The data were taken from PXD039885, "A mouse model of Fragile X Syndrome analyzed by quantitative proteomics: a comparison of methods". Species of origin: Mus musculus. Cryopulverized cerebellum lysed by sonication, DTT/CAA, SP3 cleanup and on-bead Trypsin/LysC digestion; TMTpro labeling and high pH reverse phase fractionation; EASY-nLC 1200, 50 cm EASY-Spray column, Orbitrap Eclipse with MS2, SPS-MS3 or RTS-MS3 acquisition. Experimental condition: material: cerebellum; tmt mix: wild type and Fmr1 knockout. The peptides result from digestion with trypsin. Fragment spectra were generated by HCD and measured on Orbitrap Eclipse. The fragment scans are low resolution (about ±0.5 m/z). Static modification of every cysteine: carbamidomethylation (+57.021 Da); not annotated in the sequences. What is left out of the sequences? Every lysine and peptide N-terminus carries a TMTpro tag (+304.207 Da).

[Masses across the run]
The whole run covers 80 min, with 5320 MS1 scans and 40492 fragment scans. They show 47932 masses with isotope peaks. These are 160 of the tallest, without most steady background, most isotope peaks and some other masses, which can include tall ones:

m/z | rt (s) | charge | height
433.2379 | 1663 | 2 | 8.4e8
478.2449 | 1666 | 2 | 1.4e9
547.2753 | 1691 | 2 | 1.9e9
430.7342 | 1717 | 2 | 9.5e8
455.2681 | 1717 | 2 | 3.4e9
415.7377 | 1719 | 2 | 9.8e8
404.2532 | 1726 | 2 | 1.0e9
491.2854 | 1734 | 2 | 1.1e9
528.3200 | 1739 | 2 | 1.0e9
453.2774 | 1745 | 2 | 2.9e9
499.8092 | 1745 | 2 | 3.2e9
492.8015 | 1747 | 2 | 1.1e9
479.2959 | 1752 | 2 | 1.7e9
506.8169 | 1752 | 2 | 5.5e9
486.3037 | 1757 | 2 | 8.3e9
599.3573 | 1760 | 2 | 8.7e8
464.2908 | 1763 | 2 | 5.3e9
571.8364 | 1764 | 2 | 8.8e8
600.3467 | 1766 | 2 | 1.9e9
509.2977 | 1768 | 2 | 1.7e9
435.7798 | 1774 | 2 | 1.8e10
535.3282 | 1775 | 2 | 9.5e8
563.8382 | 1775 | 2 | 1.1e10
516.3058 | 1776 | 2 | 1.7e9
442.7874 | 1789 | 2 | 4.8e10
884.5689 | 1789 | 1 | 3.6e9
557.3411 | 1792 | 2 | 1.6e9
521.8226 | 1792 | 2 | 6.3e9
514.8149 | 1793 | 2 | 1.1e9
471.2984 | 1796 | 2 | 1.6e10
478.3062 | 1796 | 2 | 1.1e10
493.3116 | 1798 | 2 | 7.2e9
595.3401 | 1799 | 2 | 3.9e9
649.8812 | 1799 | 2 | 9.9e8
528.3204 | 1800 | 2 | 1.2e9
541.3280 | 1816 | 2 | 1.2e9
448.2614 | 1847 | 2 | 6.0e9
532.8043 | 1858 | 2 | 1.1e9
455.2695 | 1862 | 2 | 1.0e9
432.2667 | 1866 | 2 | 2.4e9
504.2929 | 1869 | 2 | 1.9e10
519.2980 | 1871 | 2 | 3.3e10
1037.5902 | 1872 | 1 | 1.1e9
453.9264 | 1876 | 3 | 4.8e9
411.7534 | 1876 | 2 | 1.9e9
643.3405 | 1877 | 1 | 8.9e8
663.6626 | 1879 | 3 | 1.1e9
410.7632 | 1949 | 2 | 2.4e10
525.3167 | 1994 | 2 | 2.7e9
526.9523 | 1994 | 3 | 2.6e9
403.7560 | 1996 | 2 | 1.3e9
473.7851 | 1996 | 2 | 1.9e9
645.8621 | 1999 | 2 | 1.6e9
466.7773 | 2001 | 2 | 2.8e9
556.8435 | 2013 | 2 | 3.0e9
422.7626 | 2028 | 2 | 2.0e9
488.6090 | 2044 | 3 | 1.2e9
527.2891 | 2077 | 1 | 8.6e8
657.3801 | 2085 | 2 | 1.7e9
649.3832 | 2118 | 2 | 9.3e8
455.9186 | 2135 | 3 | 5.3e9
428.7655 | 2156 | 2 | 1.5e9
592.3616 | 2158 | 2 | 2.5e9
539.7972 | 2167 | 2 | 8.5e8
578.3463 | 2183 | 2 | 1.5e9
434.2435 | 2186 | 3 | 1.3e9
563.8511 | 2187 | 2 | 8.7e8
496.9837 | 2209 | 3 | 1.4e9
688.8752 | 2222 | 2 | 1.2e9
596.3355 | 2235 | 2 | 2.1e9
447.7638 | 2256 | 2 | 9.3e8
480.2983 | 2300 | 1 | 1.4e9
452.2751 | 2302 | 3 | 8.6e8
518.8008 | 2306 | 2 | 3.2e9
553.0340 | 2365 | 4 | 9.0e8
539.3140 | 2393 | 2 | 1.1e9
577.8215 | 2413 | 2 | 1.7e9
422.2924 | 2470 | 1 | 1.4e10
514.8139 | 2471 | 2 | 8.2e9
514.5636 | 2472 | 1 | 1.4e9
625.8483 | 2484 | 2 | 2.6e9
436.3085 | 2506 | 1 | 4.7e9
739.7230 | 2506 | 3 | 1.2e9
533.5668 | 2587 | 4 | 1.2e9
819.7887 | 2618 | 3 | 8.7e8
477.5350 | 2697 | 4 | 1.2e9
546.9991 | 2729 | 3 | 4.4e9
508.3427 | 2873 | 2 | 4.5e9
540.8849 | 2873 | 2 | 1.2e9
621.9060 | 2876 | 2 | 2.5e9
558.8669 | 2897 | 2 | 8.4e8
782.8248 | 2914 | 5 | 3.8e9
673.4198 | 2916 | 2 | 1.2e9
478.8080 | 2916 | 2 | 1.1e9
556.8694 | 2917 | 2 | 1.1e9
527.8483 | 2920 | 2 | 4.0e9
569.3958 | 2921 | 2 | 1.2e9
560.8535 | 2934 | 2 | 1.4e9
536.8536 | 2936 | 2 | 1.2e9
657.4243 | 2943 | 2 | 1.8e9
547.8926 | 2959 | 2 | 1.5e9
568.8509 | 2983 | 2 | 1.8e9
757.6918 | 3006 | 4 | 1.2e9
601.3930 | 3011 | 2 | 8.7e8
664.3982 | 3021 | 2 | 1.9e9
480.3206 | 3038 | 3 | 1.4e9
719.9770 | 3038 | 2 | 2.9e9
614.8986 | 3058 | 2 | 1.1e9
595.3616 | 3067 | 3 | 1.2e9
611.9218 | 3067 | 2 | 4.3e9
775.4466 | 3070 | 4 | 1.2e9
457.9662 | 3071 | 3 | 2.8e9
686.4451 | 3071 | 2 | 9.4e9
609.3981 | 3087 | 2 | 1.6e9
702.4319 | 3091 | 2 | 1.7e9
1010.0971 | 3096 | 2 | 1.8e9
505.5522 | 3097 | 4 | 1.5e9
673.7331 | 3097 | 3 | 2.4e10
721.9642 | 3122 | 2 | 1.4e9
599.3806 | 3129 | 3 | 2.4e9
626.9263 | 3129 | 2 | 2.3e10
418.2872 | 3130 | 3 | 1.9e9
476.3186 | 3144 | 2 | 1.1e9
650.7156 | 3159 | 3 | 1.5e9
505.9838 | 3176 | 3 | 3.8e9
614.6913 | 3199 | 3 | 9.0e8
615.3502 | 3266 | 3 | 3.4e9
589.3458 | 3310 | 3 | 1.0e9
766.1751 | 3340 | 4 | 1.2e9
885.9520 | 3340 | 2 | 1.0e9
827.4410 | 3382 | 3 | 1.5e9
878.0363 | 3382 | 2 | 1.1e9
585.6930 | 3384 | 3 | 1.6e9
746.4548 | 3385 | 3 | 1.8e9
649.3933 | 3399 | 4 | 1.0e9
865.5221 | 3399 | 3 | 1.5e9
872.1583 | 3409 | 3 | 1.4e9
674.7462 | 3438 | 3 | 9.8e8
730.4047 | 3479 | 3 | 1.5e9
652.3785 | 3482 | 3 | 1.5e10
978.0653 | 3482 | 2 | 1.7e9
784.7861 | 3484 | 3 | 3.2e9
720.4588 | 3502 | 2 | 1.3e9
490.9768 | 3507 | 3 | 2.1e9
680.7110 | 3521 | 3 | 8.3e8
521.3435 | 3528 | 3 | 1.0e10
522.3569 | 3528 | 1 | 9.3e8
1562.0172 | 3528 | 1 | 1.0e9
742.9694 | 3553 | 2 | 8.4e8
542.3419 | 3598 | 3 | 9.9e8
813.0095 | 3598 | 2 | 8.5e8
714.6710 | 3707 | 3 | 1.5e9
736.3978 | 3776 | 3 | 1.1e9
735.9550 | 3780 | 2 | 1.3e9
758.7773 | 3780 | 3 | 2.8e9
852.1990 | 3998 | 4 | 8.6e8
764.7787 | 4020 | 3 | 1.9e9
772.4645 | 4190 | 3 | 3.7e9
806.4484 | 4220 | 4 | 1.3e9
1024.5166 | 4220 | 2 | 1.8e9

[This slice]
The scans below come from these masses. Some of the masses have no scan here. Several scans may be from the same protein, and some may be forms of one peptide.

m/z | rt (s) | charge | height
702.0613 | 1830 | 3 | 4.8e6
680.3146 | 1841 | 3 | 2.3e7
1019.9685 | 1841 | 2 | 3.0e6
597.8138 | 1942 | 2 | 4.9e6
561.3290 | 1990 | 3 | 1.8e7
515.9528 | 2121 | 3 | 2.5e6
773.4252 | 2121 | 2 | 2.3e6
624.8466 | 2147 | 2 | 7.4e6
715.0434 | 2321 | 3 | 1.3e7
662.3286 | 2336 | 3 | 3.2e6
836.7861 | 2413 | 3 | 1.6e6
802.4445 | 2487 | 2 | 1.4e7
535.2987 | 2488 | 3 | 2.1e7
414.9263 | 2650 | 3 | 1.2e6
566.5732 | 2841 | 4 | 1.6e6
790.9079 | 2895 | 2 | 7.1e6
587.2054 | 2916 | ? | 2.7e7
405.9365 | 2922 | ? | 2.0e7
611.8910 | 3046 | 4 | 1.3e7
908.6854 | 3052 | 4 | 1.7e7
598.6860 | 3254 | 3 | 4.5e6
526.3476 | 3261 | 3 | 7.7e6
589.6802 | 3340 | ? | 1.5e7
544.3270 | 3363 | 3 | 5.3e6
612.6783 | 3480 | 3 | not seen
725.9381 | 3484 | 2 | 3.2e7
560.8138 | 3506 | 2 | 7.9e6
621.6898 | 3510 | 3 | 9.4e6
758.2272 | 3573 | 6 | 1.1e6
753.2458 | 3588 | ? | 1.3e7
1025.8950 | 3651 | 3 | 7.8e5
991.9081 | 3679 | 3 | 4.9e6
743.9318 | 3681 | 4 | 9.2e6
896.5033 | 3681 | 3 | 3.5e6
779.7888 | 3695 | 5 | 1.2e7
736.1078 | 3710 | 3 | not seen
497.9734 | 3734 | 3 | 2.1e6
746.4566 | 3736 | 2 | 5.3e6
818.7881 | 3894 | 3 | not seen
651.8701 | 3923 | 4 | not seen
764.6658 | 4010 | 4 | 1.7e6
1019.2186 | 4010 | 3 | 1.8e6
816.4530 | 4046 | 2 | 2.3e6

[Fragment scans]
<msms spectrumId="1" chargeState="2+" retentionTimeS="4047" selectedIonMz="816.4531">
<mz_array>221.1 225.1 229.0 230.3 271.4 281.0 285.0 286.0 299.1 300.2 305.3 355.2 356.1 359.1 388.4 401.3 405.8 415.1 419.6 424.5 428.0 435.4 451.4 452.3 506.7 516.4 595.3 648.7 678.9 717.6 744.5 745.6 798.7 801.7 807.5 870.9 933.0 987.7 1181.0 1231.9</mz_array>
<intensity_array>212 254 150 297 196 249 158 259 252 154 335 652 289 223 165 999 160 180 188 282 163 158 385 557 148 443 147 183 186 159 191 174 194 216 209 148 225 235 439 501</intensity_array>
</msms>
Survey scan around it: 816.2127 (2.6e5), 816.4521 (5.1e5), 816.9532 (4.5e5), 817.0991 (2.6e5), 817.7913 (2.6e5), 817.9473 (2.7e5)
Match: FFTTSVEDLLR [confident, 98%]
From: Nesprin-2 (Syne2, Q6ZWQ0)
What each peak is:
401.3  y3
516.4  y4
744.5  y6
1181.0  y10
452.3  b1
801.7  b4
987.7  b6
1231.9  b8
271.4  y2-NH3
424.5  a1
807.5  prec-H2O²⁺

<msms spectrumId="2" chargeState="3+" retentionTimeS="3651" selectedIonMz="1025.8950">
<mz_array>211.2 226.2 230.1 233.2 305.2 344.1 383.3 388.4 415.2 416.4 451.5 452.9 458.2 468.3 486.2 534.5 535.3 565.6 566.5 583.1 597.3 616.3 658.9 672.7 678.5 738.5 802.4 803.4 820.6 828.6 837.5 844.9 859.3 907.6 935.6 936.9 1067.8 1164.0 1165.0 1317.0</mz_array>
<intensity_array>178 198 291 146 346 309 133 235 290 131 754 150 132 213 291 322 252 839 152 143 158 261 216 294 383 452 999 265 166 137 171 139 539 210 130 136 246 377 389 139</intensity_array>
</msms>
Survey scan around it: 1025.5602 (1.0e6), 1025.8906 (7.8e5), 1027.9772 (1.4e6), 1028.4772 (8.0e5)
Match: YTQ[+0.9840]RVDYIMQLPVPMDAALNK [tentative, 55%]; or YTQRVDYIMQLPVPMDAALNK with an M+1 precursor [doubtful, 30%]
The 1 Da shift has two readings: isotope or deamidation.
From: Ubiquitin carboxyl-terminal hydrolase 5 (Usp5, P56399)
What each peak is for the leading candidate:
451.5  y1
226.2  y1²⁺
565.6  y2
678.5  y3
820.6  y5
935.6  y6
468.3  b1
616.3  b7²⁺
738.5  b9²⁺
802.4  b10²⁺
859.3  b11²⁺
907.6  b12²⁺
837.5  b4-NH3
1164.0  y8 or b17²⁺
566.5  y2+i

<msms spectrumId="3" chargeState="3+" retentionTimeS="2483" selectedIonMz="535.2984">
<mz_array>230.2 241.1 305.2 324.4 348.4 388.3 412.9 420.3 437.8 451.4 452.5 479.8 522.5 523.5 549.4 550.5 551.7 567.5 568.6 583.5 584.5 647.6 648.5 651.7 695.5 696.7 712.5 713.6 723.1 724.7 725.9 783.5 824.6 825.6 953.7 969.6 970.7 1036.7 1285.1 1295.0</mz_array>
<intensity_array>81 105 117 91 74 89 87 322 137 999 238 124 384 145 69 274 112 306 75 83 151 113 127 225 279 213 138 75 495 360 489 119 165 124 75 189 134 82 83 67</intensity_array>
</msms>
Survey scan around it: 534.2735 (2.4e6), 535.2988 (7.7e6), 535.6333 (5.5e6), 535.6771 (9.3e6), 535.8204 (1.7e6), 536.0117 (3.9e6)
Match: DFQEETVK [confident, 99%]
From: La-related protein 1 (Larp1, Q6ZQ58)
What each peak is:
451.4  y1
550.5  y2
651.7  y3
420.3  b1
567.5  b2
695.5  b3
348.4  b3²⁺
824.6  b4
412.9  b4²⁺
953.7  b5
549.4  b2-H2O
1036.7  b6-H2O
452.5  y1+i
551.7  y2+i

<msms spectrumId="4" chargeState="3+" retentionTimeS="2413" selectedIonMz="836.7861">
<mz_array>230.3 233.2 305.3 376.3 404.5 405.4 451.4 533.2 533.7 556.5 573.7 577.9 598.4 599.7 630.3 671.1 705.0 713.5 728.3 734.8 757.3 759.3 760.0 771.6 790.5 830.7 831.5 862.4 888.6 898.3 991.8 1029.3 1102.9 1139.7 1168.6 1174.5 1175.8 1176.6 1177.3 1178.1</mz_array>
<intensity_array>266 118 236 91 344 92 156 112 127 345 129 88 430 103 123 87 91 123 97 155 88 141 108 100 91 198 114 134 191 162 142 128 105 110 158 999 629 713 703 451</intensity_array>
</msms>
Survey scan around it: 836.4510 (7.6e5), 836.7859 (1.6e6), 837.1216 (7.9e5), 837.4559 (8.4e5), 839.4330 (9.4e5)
Match: VEAEEEGAENKDFK with an M+1 precursor [confident, 98%]
From: High mobility group nucleosome-binding domain-containing protein 5 (Hmgn5, Q9JL35)
What each peak is:
451.4  y1
598.4  y2
713.5  y3
573.7  y4²⁺
759.3  y8²⁺
404.5  b1
862.4  b5
898.3  b11²⁺
1029.3  b13²⁺
376.3  a1
830.7  prec-H2O³⁺
405.4  b1+i

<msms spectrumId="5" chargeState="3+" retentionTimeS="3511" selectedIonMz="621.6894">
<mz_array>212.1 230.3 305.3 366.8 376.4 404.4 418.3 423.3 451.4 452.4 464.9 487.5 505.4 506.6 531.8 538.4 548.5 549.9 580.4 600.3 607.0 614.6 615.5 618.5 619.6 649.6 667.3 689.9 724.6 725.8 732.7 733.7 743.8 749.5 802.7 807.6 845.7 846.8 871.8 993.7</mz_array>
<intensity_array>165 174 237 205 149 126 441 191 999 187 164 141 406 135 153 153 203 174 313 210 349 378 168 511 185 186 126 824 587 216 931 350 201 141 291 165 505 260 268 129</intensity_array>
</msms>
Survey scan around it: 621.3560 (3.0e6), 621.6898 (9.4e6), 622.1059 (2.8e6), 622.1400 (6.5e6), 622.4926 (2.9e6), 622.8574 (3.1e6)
Match: LSINLFM[+15.9949]GSEK [confident, 99%]
From: VPS35 endosomal protein-sorting factor-like (Vps35l, Q8BWQ6)
What each peak is:
451.4  y1
580.4  y2
724.6  y4
418.3  b1
505.4  b2
618.5  b3
732.7  b4
845.7  b5
423.3  b5²⁺
614.6  y8-H2O²⁺
487.5  b2-H2O
452.4  y1+i
506.6  b2+i
619.6  b3+i
725.8  y4+i
733.7  b4+i
846.8  b5+i

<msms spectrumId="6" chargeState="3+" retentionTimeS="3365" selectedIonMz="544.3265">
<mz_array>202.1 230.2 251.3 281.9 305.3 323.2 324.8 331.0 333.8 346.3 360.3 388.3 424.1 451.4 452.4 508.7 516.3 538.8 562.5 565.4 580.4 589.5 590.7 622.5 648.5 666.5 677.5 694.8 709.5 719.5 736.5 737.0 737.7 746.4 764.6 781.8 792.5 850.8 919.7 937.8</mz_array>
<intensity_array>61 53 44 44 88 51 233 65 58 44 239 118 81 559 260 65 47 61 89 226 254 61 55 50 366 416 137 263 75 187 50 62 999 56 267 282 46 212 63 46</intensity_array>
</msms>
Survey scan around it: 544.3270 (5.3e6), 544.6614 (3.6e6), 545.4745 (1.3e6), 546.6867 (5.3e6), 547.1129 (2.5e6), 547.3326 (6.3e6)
Match: FLTALSNEK [confident, 99%]
From: Histone-lysine N-methyltransferase SETD2 (Setd2, E9Q5F9)
What each peak is:
451.4  y1
580.4  y2
694.8  y3
781.8  y4
565.4  b2
666.5  b3
737.7  b4
850.8  b5
937.8  b6
562.5  y2-H2O
677.5  y3-NH3
648.5  b3-H2O
719.5  b4-H2O
360.3  b4-H2O²⁺
919.7  b6-H2O

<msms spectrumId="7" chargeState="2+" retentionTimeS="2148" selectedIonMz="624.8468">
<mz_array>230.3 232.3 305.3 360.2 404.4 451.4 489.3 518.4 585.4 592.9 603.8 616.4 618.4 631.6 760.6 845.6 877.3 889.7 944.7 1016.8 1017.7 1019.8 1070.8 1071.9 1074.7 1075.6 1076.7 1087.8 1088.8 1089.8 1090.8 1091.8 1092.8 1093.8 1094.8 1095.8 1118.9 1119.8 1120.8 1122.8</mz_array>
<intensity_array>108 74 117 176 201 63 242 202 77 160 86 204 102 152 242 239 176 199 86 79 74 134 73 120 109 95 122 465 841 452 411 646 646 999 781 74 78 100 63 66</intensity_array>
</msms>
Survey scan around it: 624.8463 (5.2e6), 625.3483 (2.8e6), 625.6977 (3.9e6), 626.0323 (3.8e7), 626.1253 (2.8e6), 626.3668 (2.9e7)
Match: VNLEEQGR [confident, 99%]
From: Histone-lysine N-methyltransferase SETD2 (Setd2, E9Q5F9)
What each peak is:
232.3  y2
360.2  y3
489.3  y4
618.4  y5
845.6  y7
404.4  b1
518.4  b2
631.6  b3
760.6  b4
889.7  b5
1074.7  b7

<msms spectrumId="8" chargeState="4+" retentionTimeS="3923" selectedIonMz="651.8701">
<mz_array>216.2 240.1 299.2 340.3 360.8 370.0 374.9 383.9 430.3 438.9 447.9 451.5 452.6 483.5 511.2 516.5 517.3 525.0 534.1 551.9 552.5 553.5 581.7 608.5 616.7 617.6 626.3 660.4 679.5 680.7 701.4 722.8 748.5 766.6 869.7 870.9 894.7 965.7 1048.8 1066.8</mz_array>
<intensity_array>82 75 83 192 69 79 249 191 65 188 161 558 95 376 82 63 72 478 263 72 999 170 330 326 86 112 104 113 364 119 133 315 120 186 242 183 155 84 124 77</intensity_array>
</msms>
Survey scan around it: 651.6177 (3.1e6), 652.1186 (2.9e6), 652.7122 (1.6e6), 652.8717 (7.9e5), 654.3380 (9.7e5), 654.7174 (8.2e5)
Match: TSDASQATLASVAQVFAVTK with an M+1 precursor [confident, 99%]
From: Magnesium transporter MRS2 homolog, mitochondrial (Mrs2, Q5NCE8)
What each peak is:
451.5  y1
552.5  y2
722.8  y4
869.7  y5
608.5  b3
679.5  b4
766.6  b5
383.9  b5²⁺
894.7  b6
447.9  b6²⁺
965.7  b7
483.5  b7²⁺
1066.8  b8
534.1  b8²⁺
626.3  b10²⁺
748.5  b5-H2O
1048.8  b8-H2O
452.6  y1+i
553.5  y2+i

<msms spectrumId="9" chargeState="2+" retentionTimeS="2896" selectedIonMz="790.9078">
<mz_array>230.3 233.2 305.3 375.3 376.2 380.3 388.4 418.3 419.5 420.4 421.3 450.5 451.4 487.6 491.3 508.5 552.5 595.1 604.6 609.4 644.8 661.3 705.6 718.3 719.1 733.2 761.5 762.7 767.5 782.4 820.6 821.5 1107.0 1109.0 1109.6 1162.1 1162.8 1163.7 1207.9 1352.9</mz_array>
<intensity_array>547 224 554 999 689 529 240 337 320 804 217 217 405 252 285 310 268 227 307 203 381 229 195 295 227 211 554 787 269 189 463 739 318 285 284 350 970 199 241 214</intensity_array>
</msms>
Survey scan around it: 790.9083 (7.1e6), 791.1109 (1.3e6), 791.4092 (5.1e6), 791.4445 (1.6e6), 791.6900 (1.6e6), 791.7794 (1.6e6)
Match: DALTDLTGDAER [tentative, 55%]
From: Diacylglycerol lipase-alpha (Dagla, Q6WQJ1), if the peptide is right
What each peak is:
375.3  y3
761.5  y7
420.4  b1
491.3  b2
604.6  b3
705.6  b4
820.6  b5
421.3  b1+i

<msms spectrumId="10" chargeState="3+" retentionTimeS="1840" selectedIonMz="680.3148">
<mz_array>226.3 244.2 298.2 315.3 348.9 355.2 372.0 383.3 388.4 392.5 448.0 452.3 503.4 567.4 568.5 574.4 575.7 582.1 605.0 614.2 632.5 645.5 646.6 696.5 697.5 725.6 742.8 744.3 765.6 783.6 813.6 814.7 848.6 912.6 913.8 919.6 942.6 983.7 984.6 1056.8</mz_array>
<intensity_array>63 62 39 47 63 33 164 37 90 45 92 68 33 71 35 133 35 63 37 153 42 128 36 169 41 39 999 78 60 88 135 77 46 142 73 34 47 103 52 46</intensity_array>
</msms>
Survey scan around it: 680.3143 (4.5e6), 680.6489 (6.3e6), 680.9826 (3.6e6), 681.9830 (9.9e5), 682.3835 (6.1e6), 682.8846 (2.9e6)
Match: M[+15.9949]DESEANEAPAGEAAAR [confident, 99%]
From: Oxidation resistance protein 1 (Oxr1, Q4KMM3)
What each peak is:
388.4  y4
574.4  y6
645.5  y7
372.0  y8²⁺
813.6  y9
942.6  y10
1056.8  y11
452.3  b1
567.4  b2
696.5  b3
783.6  b4
912.6  b5
983.7  b6
614.2  b8²⁺
725.6  y8-NH3
765.6  b4-H2O
605.0  b8-H2O²⁺
568.5  b2+i
646.6  y7+i
697.5  b3+i
814.7  y9+i
913.8  b5+i
984.6  b6+i

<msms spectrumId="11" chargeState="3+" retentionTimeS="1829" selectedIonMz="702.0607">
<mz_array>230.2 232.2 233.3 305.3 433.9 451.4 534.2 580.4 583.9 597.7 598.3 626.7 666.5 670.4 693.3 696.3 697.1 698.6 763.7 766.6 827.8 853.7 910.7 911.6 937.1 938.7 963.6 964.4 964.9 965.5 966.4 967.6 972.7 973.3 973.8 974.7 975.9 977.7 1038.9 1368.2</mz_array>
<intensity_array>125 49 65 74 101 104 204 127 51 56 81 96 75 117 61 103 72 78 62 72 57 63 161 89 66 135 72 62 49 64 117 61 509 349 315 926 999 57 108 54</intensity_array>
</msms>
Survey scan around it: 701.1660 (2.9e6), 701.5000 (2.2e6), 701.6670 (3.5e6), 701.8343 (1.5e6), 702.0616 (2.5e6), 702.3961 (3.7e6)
Match: KEAEQGSGEEK [confident, 99%]
From: ATP-binding cassette sub-family F member 1 (Abcf1, Q6P542)
What each peak is:
451.4  y1
580.4  y2
766.6  y4
853.7  y5
910.7  y6
433.9  b2²⁺
534.2  b4²⁺
598.3  b5²⁺
626.7  b6²⁺
670.4  b7²⁺
698.6  b8²⁺
827.8  b10²⁺
1038.9  y7 or a4
696.3  prec-H2O³⁺
911.6  y6+i

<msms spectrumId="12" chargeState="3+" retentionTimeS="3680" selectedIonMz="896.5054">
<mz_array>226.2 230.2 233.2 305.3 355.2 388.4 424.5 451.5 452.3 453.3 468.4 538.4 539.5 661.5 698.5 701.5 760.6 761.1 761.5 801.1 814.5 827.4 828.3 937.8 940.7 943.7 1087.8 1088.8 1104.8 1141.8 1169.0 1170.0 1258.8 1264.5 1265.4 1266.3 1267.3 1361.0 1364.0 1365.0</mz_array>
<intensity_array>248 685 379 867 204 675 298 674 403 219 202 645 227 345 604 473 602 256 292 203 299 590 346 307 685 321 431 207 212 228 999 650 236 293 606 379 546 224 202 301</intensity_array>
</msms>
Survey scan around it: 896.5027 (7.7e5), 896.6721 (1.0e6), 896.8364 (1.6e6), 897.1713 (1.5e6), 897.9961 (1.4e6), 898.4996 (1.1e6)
Match: FMDELFKPQELYSK [confident, 99%]
From: Protein OSCP1 (Oscp1, Q8BHW2)
What each peak is:
451.5  y1
226.2  y1²⁺
538.4  y2
701.5  y3
814.5  y4
943.7  y5
1169.0  y7
801.1  y8²⁺
698.5  b3
827.4  b4
940.7  b5
1087.8  b6
760.6  b7²⁺
937.8  b10²⁺
424.5  a1
539.5  y2+i
828.3  b4+i
1088.8  b6+i
1170.0  y7+i

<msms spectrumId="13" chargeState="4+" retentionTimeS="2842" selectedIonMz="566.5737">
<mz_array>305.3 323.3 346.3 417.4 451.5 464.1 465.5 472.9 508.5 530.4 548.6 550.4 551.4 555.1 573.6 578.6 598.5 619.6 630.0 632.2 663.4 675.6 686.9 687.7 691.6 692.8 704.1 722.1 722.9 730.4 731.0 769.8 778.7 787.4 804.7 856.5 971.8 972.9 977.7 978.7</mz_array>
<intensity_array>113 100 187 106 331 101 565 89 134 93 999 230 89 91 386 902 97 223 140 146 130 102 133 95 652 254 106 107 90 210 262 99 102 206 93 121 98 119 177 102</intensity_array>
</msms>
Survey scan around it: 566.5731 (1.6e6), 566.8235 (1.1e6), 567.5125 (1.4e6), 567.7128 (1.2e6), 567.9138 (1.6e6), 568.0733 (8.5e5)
Match: CILLSNLSNTSHAPK [confident, 99%]
From: Fatty acid synthase (Fasn, P19096)
What each peak is:
451.5  y1
548.6  y2
619.6  y3
472.9  y6²⁺
573.6  y8²⁺
630.0  y9²⁺
730.4  y11²⁺
787.4  y12²⁺
465.5  b1
578.6  b2
691.6  b3
804.7  b4
550.4  a2

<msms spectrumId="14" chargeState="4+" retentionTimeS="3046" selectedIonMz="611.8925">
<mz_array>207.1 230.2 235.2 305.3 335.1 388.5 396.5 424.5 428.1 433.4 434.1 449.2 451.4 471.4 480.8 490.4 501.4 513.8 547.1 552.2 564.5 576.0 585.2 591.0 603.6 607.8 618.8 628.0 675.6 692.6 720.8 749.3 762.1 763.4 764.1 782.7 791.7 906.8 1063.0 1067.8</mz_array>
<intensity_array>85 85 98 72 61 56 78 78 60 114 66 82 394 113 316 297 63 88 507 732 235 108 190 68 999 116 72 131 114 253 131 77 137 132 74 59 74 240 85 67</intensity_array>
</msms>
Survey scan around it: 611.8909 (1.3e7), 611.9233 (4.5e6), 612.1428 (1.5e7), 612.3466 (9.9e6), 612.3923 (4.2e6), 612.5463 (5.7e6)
Match: EKLILPHVDVQLK [confident, 99%]
From: Isocitrate dehydrogenase [NADP], mitochondrial (Idh2, P54071)
What each peak is:
451.4  y1
564.5  y2
692.6  y3
791.7  y4
396.5  y4²⁺
906.8  y5
490.4  b3²⁺
547.1  b4²⁺
603.6  b5²⁺
720.8  b7²⁺
480.8  b7³⁺
552.2  b9³⁺
585.2  b10³⁺
628.0  b11³⁺
433.4  y1-H2O
675.6  y3-NH3
607.8  prec-H2O⁴⁺

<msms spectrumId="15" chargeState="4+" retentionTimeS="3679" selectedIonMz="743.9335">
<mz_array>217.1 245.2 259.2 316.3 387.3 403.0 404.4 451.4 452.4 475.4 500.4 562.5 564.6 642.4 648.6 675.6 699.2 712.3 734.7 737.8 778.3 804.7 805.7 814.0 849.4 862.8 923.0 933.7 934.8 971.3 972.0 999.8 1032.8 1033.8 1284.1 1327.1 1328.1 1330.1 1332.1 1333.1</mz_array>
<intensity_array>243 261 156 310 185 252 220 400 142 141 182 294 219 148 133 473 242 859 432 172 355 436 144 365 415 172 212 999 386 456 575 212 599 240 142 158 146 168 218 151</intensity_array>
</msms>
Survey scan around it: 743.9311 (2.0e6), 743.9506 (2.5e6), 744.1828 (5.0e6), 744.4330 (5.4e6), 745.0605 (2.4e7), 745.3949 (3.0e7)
Match: VASLEEVPFAAASIGQVHQGLLK [confident, 99%]
From: Atypical kinase COQ8B, mitochondrial (Coq8b, Q566J8)
What each peak is:
451.4  y1
564.6  y2
734.7  y4
862.8  y5
999.8  y6
500.4  y6²⁺
1284.1  y9
699.2  y10²⁺
778.3  y12²⁺
814.0  y13²⁺
849.4  y14²⁺
923.0  y15²⁺
971.3  y16²⁺
404.4  b1
475.4  b2
562.5  b3
675.6  b4
403.0  b5²⁺
933.7  b6
1032.8  b7
804.7  b5 or y20³⁺
452.4  y1+i
934.8  b6+i
1033.8  b7+i

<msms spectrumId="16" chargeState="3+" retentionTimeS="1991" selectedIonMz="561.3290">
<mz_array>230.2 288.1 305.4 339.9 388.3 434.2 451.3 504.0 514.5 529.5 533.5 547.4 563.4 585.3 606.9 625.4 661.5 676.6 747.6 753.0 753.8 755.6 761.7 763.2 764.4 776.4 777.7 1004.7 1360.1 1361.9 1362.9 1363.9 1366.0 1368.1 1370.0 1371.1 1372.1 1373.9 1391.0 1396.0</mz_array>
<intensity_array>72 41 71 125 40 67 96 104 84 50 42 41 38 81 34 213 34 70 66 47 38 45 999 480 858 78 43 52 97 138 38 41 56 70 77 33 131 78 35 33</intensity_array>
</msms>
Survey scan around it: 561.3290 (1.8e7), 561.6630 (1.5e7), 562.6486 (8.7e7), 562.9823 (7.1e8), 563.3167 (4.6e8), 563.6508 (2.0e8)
Match: ELEAQEARK [fairly confident, 90%]
From: RNA polymerase II-associated factor 1 homolog (Paf1, Q8K2T8)
What each peak is:
451.3  y1
339.9  y3²⁺
504.0  y6²⁺
547.4  b2
676.6  b3
747.6  b4
1004.7  b6

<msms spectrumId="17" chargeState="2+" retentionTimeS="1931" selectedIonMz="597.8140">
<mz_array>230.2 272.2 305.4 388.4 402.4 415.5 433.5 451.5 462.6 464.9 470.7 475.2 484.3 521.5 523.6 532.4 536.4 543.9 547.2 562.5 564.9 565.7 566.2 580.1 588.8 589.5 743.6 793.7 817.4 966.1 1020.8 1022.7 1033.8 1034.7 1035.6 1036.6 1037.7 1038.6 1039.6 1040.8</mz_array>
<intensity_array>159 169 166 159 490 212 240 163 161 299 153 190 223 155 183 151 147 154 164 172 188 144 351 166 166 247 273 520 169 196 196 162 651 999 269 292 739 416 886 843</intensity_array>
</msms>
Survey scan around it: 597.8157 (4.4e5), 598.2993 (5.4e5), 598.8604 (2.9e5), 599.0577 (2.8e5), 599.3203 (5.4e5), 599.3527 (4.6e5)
Match: QNMDINR [fairly confident, 90%]
From: Dedicator of cytokinesis protein 1 (Dock1, Q8BUR4)
What each peak is:
402.4  y3
433.5  b1
793.7  b4
1020.8  b6

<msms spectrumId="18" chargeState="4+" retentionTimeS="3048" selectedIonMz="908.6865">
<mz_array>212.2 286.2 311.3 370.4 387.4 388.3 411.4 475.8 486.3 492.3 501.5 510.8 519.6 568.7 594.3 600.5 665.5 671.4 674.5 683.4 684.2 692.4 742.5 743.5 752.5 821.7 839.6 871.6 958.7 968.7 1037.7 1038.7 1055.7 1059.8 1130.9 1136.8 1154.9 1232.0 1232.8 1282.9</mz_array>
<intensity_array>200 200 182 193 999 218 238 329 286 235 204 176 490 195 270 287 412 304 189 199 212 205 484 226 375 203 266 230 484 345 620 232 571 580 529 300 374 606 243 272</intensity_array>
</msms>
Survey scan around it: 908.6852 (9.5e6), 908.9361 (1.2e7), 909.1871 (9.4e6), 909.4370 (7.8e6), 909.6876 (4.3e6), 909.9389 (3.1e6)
Match: SSDASSESVQTVSQM[+15.9949]EVQSLTATSEAANVPDR [confident, 99%]
From: Oxidation resistance protein 1 (Oxr1, Q4KMM3)
What each peak is:
387.4  y3
486.3  y4
600.5  y5
671.4  y6
742.5  y7
871.6  y8
958.7  y9
1059.8  y10
1130.9  y11
1232.0  y12
594.3  b3
665.5  b4
752.5  b5
839.6  b6
1055.7  b8
1154.9  b9
1282.9  b10
370.4  y3-NH3
388.3  y3+i
743.5  y7+i
1232.8  y12+i

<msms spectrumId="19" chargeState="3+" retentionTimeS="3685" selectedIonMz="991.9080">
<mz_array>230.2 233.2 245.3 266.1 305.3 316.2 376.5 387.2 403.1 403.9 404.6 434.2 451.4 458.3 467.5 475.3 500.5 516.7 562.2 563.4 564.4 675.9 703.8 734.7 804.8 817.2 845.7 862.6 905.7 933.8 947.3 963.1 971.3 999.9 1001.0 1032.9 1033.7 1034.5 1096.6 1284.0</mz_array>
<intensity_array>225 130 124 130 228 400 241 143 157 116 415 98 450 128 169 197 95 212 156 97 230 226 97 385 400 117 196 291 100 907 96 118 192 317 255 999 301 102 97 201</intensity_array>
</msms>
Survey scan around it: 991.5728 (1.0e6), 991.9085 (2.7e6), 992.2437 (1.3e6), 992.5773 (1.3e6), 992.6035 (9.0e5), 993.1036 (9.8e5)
Match: VASLEEVPFAAASIGQVHQGLLK with an M+1 precursor [confident, 99%]
From: Atypical kinase COQ8B, mitochondrial (Coq8b, Q566J8)
What each peak is:
451.4  y1
564.4  y2
734.7  y4
862.6  y5
999.9  y6
500.5  y6²⁺
1284.0  y9
971.3  y16²⁺
404.6  b1
475.3  b2
403.1  b5²⁺
933.8  b6
467.5  b6²⁺
1032.9  b7
376.5  a1
905.7  a6
804.8  y20³⁺ or b5
845.7  b14²⁺ or y5-NH3
1001.0  y6+i
1033.7  b7+i

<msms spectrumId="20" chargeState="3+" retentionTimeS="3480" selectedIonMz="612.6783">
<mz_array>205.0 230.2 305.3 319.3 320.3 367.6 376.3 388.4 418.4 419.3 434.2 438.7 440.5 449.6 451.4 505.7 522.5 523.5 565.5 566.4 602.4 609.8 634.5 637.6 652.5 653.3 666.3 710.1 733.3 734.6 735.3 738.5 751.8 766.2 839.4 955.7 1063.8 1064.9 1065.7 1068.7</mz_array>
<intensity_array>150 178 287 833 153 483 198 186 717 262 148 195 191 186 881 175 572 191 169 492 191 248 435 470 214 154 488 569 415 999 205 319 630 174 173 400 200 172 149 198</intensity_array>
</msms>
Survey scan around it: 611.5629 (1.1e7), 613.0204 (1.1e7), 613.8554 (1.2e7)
Match: IFSVM[+15.9949]GFPADK [confident, 99%]
From: Cyclin-dependent kinase 19 (Cdk19, Q8BWD8)
What each peak is:
451.4  y1
566.4  y2
637.6  y3
319.3  y3²⁺
734.6  y4
710.1  y10²⁺
418.4  b1
565.5  b2
652.5  b3
955.7  b6
634.5  b3-H2O
419.3  b1+i

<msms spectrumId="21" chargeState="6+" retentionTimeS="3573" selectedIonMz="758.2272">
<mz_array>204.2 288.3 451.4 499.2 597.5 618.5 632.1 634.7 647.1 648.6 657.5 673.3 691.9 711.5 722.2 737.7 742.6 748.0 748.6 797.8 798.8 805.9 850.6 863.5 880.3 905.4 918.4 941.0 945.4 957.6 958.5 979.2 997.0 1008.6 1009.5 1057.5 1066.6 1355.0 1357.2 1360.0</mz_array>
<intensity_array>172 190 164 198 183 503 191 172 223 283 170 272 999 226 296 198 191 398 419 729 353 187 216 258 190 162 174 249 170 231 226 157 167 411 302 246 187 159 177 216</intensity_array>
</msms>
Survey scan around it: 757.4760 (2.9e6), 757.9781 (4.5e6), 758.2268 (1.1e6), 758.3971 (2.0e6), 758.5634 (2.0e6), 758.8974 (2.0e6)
Match: unidentified

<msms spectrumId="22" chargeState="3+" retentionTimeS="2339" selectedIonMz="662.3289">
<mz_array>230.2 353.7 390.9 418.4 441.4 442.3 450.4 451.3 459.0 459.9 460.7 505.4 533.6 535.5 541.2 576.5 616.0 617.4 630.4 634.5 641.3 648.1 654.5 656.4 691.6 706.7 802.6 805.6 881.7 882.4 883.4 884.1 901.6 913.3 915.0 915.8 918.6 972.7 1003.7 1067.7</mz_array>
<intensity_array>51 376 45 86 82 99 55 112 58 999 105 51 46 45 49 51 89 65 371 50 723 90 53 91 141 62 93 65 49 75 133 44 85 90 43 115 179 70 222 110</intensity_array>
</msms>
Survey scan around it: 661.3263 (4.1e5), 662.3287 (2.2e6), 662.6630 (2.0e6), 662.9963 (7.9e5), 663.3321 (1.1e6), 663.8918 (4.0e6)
Match: LSADNM[+15.9949]DPDFVERR [confident, 99%]
From: Sorting nexin-4 (Snx4, Q91YJ2)
What each peak is:
706.7  y5
353.7  y5²⁺
918.6  y7
459.9  y7²⁺
648.1  y10²⁺
418.4  b1
505.4  b2
576.5  b3
691.6  b4
805.6  b5
1067.7  b7
442.3  y3-H2O
901.6  y7-NH3
656.4  prec-H2O³⁺

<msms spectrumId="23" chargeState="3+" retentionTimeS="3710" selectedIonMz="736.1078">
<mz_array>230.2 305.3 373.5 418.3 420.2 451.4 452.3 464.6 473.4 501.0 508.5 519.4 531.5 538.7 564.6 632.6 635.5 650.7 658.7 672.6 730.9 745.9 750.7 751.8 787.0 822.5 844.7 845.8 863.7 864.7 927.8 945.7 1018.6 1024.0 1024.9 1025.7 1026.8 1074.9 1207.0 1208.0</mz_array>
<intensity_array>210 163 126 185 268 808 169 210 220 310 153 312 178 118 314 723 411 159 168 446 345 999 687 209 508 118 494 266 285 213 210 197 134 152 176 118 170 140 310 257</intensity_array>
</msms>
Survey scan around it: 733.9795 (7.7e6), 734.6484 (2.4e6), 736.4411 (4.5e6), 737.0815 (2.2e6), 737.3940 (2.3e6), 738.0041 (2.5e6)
Match: DVLLVTFNHLDAIK [confident, 99%]
From: Protein OSCP1 (Oscp1, Q8BHW2)
What each peak is:
451.4  y1
564.6  y2
635.5  y3
750.7  y4
863.7  y5
501.0  y6²⁺
420.2  b1
519.4  b2
632.6  b3
745.9  b4
373.5  b4²⁺
945.7  b6
1207.0  b8
672.6  b9²⁺
822.5  b12²⁺
927.8  b6-H2O
844.7  b5 or y12²⁺
452.3  y1+i
751.8  y4+i
1208.0  b8+i

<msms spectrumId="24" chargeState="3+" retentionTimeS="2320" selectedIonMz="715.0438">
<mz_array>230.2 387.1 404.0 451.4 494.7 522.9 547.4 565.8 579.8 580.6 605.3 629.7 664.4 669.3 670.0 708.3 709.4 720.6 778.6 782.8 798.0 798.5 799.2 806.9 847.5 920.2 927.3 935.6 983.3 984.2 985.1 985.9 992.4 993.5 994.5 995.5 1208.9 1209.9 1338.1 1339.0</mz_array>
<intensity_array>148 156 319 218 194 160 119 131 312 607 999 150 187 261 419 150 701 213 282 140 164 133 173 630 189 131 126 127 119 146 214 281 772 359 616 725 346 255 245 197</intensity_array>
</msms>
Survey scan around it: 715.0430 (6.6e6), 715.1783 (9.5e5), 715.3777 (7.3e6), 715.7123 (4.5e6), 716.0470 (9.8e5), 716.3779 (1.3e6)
Match: REFLNEDEPEEK [confident, 99%]
From: Cyclin-dependent kinase 19 (Cdk19, Q8BWD8)
What each peak is:
451.4  y1
580.6  y2
806.9  y4
404.0  y4²⁺
935.6  y5
547.4  b6²⁺
1208.9  b7
605.3  b7²⁺
1338.1  b8
782.8  b10²⁺
720.6  b3-NH3
1209.9  b7+i
1339.0  b8+i

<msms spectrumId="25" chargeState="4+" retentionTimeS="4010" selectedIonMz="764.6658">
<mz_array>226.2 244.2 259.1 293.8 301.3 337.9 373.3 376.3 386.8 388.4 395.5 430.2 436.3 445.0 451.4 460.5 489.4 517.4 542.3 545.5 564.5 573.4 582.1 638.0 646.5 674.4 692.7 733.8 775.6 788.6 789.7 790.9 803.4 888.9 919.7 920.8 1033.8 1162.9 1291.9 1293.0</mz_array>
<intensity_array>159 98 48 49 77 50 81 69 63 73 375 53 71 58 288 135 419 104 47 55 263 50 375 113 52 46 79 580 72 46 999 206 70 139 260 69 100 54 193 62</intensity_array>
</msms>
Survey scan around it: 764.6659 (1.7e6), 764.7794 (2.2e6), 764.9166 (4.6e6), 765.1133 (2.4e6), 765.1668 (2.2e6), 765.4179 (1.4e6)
Match: MPNQIATLDFNDTFLSIEHLK [fairly confident, 90%]
From: RNA helicase aquarius (Aqr, Q8CFQ3)
What each peak is:
451.4  y1
226.2  y1²⁺
564.5  y2
436.3  b1
388.4  b4²⁺

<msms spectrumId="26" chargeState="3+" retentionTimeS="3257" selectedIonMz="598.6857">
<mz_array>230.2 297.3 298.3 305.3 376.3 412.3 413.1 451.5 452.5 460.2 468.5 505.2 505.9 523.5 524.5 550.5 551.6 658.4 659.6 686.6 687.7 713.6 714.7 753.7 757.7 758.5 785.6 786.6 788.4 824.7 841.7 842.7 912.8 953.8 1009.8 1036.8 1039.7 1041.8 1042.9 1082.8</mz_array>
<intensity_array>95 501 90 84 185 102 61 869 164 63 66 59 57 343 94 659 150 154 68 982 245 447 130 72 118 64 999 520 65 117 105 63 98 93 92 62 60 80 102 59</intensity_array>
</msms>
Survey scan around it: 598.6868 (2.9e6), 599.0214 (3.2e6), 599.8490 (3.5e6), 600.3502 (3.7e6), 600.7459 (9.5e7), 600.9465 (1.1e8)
Match: AFYVPAQYVK [confident, 99%]
From: Rho GTPase-activating protein 12 (Arhgap12, Q8C0D4)
What each peak is:
451.5  y1
550.5  y2
713.6  y3
841.7  y4
912.8  y5
1009.8  y6
376.3  b1
523.5  b2
686.6  b3
785.6  b4
953.8  b6
824.7  y4-NH3
468.5  b6-H2O²⁺
757.7  a4
452.5  y1+i
524.5  b2+i
551.6  y2+i
687.7  b3+i
714.7  y3+i
786.6  b4+i
842.7  y4+i

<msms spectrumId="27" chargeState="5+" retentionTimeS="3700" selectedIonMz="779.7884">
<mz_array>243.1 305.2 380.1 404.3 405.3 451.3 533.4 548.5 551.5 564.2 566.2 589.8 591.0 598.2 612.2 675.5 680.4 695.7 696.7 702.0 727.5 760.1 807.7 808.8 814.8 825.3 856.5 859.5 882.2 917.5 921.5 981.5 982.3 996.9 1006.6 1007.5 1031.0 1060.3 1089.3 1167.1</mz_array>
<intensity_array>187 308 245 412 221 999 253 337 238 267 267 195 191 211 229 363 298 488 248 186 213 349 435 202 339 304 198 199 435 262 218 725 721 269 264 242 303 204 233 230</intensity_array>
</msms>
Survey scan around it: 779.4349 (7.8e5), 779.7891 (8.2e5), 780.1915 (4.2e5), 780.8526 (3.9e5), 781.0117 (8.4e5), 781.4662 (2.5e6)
Match: EEGGENRDQAQEDAQVAAEILEIADTPSGDK with an M+1 precursor [fairly confident, 85%]
From: Annexin A6 (Anxa6, P14824)
What each peak is:
451.3  y1
566.2  y2
807.7  y5
404.3  y5²⁺
695.7  b10²⁺
760.1  b11²⁺
981.5  b15²⁺
1006.6  y7-NH3
882.2  b13²⁺ or y14²⁺
917.5  y15²⁺ or b14²⁺
1031.0  y17²⁺ or b16²⁺
808.8  y5+i

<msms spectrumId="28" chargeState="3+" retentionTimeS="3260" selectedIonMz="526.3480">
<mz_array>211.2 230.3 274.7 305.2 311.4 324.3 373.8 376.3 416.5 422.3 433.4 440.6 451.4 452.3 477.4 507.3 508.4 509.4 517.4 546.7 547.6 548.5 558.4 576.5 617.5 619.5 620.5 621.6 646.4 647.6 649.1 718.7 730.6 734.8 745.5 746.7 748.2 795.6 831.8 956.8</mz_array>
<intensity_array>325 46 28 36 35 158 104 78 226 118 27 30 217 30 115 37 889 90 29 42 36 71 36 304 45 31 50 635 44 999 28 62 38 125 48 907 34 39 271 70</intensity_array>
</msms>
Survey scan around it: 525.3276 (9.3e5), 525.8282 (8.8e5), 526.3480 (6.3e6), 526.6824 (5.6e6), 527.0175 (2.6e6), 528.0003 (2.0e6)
Match: LQSVVVVPK [fairly confident, 85%]
From: Histone-lysine N-methyltransferase SETD2 (Setd2, E9Q5F9)
What each peak is:
451.4  y1
548.5  y2
647.6  y3
324.3  y3²⁺
746.7  y4
373.8  y4²⁺
546.7  b2
831.8  b5
416.5  b5²⁺
452.3  y1+i

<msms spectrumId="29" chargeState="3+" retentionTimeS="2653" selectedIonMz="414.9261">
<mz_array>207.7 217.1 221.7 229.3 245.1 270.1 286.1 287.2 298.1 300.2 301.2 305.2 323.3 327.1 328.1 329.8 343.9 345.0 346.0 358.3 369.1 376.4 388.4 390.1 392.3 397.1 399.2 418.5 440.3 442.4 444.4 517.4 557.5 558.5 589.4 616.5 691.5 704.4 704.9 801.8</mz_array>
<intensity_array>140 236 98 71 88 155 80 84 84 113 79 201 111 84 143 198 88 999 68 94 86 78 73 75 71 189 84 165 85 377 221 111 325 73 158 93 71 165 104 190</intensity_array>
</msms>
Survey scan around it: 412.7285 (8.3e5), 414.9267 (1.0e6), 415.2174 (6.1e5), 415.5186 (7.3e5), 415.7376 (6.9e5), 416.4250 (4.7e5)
Match: HPFLVGLR [confident, 98%]
From: Serine/threonine-protein kinase Sgk2 (Sgk2, Q9QZS5)
What each peak is:
345.0  y3
444.4  y4
557.5  y5
704.4  y6
442.4  b1
221.7  b1²⁺
558.5  y5+i

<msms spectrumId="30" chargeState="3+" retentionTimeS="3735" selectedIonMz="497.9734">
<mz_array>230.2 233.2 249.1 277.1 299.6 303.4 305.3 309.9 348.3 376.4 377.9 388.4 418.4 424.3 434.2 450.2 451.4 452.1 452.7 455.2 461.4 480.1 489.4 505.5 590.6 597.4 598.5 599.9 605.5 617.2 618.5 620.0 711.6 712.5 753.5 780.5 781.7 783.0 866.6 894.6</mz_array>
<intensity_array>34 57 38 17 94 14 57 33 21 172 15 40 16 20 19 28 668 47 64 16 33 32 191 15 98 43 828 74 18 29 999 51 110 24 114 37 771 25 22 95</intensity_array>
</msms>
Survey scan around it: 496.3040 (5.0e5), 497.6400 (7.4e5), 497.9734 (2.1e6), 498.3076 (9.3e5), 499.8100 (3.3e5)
Match: ALEYIFK [fairly confident, 90%]; or ALEYLFK [doubtful, 10%]
I/L variants: identical fragment masses.
From: Dedicator of cytokinesis protein 1 (Dock1, Q8BUR4) (or a close relative)
What each peak is for the leading candidate:
451.4  y1
598.5  y2
711.6  y3
376.4  b1
489.4  b2
618.5  b3
781.7  b4
894.6  b5
348.3  a1
461.4  a2
753.5  a4
712.5  y3+i

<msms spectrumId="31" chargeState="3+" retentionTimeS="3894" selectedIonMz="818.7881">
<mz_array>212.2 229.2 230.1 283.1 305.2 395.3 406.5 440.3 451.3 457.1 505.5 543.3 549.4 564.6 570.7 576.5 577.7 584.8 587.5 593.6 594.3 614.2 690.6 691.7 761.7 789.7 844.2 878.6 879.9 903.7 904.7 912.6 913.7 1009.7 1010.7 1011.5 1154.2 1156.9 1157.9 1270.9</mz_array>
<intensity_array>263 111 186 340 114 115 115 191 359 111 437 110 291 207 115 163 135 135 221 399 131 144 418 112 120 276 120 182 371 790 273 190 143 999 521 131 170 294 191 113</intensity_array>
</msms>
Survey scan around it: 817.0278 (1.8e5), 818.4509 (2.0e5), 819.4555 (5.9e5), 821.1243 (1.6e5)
Match: TGINVNPNALFPPVEFPAPR [confident, 99%]
From: Fatty acid synthase (Fasn, P19096)
What each peak is:
440.3  y4
587.5  y5
912.6  y8
457.1  y8²⁺
1009.7  y9
505.5  y9²⁺
1156.9  y10
406.5  b1
576.5  b3
690.6  b4
789.7  b5
903.7  b6
593.6  b9²⁺
761.7  a5
691.7  b4+i
904.7  b6+i
1010.7  y9+i
1157.9  y10+i

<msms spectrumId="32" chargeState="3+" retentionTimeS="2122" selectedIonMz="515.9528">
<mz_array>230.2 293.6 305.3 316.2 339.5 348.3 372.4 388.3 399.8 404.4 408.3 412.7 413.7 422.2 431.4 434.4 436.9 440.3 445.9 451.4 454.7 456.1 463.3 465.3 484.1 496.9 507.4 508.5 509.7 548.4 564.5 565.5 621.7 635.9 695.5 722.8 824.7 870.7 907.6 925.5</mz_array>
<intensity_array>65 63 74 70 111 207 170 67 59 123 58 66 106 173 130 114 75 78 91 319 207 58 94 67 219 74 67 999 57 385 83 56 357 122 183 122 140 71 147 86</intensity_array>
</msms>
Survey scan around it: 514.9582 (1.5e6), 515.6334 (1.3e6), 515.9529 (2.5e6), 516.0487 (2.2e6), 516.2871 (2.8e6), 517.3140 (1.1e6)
Match: ENM[+15.9949]ETIGK [confident, 99%]
From: Receptor activity-modifying protein 1 (Ramp1, Q9WTJ5)
What each peak is:
451.4  y1
508.5  y2
621.7  y3
434.4  b1
695.5  b3
348.3  b3²⁺
412.7  b4²⁺
925.5  b5
463.3  b5²⁺
548.4  b2 or b7²⁺

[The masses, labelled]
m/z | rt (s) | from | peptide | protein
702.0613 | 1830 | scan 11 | KEAEQGSGEEK | Abcf1
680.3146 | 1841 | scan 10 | M[+15.9949]DESEANEAPAGEAAAR | Oxr1
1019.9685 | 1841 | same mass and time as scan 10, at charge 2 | M[+15.9949]DESEANEAPAGEAAAR | Oxr1
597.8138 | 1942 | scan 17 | QNMDINR | Dock1
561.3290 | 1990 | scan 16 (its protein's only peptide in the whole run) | ELEAQEARK | Paf1 (rests on one peptide)
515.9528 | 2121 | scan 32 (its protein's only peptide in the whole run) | ENM[+15.9949]ETIGK | Ramp1 (rests on one peptide)
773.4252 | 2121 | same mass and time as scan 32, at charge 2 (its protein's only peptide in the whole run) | ENM[+15.9949]ETIGK | Ramp1 (rests on one peptide)
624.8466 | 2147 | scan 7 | VNLEEQGR | Setd2
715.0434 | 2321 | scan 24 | REFLNEDEPEEK | Cdk19
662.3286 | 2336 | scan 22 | LSADNM[+15.9949]DPDFVERR | Snx4
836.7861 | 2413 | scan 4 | VEAEEEGAENKDFK with an M+1 precursor | Hmgn5
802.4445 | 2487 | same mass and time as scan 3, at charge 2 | DFQEETVK | Larp1
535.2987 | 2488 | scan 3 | DFQEETVK | Larp1
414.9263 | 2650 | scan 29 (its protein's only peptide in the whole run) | HPFLVGLR | Sgk2 (rests on one peptide)
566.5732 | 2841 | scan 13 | CILLSNLSNTSHAPK | Fasn
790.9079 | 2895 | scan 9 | DALTDLTGDAER (uncertain) | Dagla, if the peptide is right
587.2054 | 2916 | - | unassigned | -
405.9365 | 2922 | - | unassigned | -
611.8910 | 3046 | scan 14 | EKLILPHVDVQLK | Idh2
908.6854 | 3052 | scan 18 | SSDASSESVQTVSQM[+15.9949]EVQSLTATSEAANVPDR | Oxr1
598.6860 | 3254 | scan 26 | AFYVPAQYVK | Arhgap12
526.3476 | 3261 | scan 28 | LQSVVVVPK | Setd2
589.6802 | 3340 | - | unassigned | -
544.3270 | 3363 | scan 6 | FLTALSNEK | Setd2
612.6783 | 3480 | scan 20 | IFSVM[+15.9949]GFPADK | Cdk19
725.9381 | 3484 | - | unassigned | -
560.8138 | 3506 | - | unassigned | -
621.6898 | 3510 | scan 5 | LSINLFM[+15.9949]GSEK | Vps35l
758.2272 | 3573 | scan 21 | unassigned | -
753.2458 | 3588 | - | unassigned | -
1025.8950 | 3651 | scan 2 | YTQ[+0.9840]RVDYIMQLPVPMDAALNK (uncertain) | Usp5
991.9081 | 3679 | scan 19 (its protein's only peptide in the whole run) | VASLEEVPFAAASIGQVHQGLLK with an M+1 precursor | Coq8b (rests on one peptide)
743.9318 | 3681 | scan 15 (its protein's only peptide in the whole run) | VASLEEVPFAAASIGQVHQGLLK | Coq8b (rests on one peptide)
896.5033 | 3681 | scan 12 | FMDELFKPQELYSK | Oscp1
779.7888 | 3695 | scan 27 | EEGGENRDQAQEDAQVAAEILEIADTPSGDK with an M+1 precursor | Anxa6
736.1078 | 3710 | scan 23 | DVLLVTFNHLDAIK | Oscp1
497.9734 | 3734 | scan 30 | ALEYIFK | Dock1 (or a close relative)
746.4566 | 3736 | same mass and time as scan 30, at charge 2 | ALEYIFK | Dock1 (or a close relative)
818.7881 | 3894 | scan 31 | TGINVNPNALFPPVEFPAPR | Fasn
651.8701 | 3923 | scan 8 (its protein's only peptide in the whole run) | TSDASQATLASVAQVFAVTK with an M+1 precursor | Mrs2 (rests on one peptide)
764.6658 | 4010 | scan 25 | MPNQIATLDFNDTFLSIEHLK | Aqr
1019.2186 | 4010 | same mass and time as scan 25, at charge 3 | MPNQIATLDFNDTFLSIEHLK | Aqr
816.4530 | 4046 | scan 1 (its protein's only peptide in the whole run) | FFTTSVEDLLR | Syne2 (rests on one peptide)

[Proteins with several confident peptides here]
- Scans 6, 7 and 28: 3 peptides of Histone-lysine N-methyltransferase SETD2 (Setd2, E9Q5F9). These scans cover residues 64-71, 89-97 and 1045-1053 of its 2537 residues.
- Scans 10 and 18: 2 peptides of Oxidation resistance protein 1 (Oxr1, Q4KMM3). These scans cover residues 362-393 and 626-642 of its 866 residues.
- Scans 12 and 23: 2 peptides of Protein OSCP1 (Oscp1, Q8BHW2). These scans cover residues 51-64 and 110-123 of its 379 residues.
- Scans 13 and 31: 2 peptides of Fatty acid synthase (Fasn, P19096). These scans cover residues 806-825 and 1464-1478 of its 2504 residues.
- Scans 17 and 30: 2 peptides of Dedicator of cytokinesis protein 1 (Dock1, Q8BUR4). These scans cover residues 207-213 and 741-747 of its 1865 residues. 1 of the peptides could also come from a close relative.
- Scans 20 and 24: 2 peptides of Cyclin-dependent kinase 19 (Cdk19, Q8BWD8). These scans cover residues 255-265 and 356-367 of its 501 residues.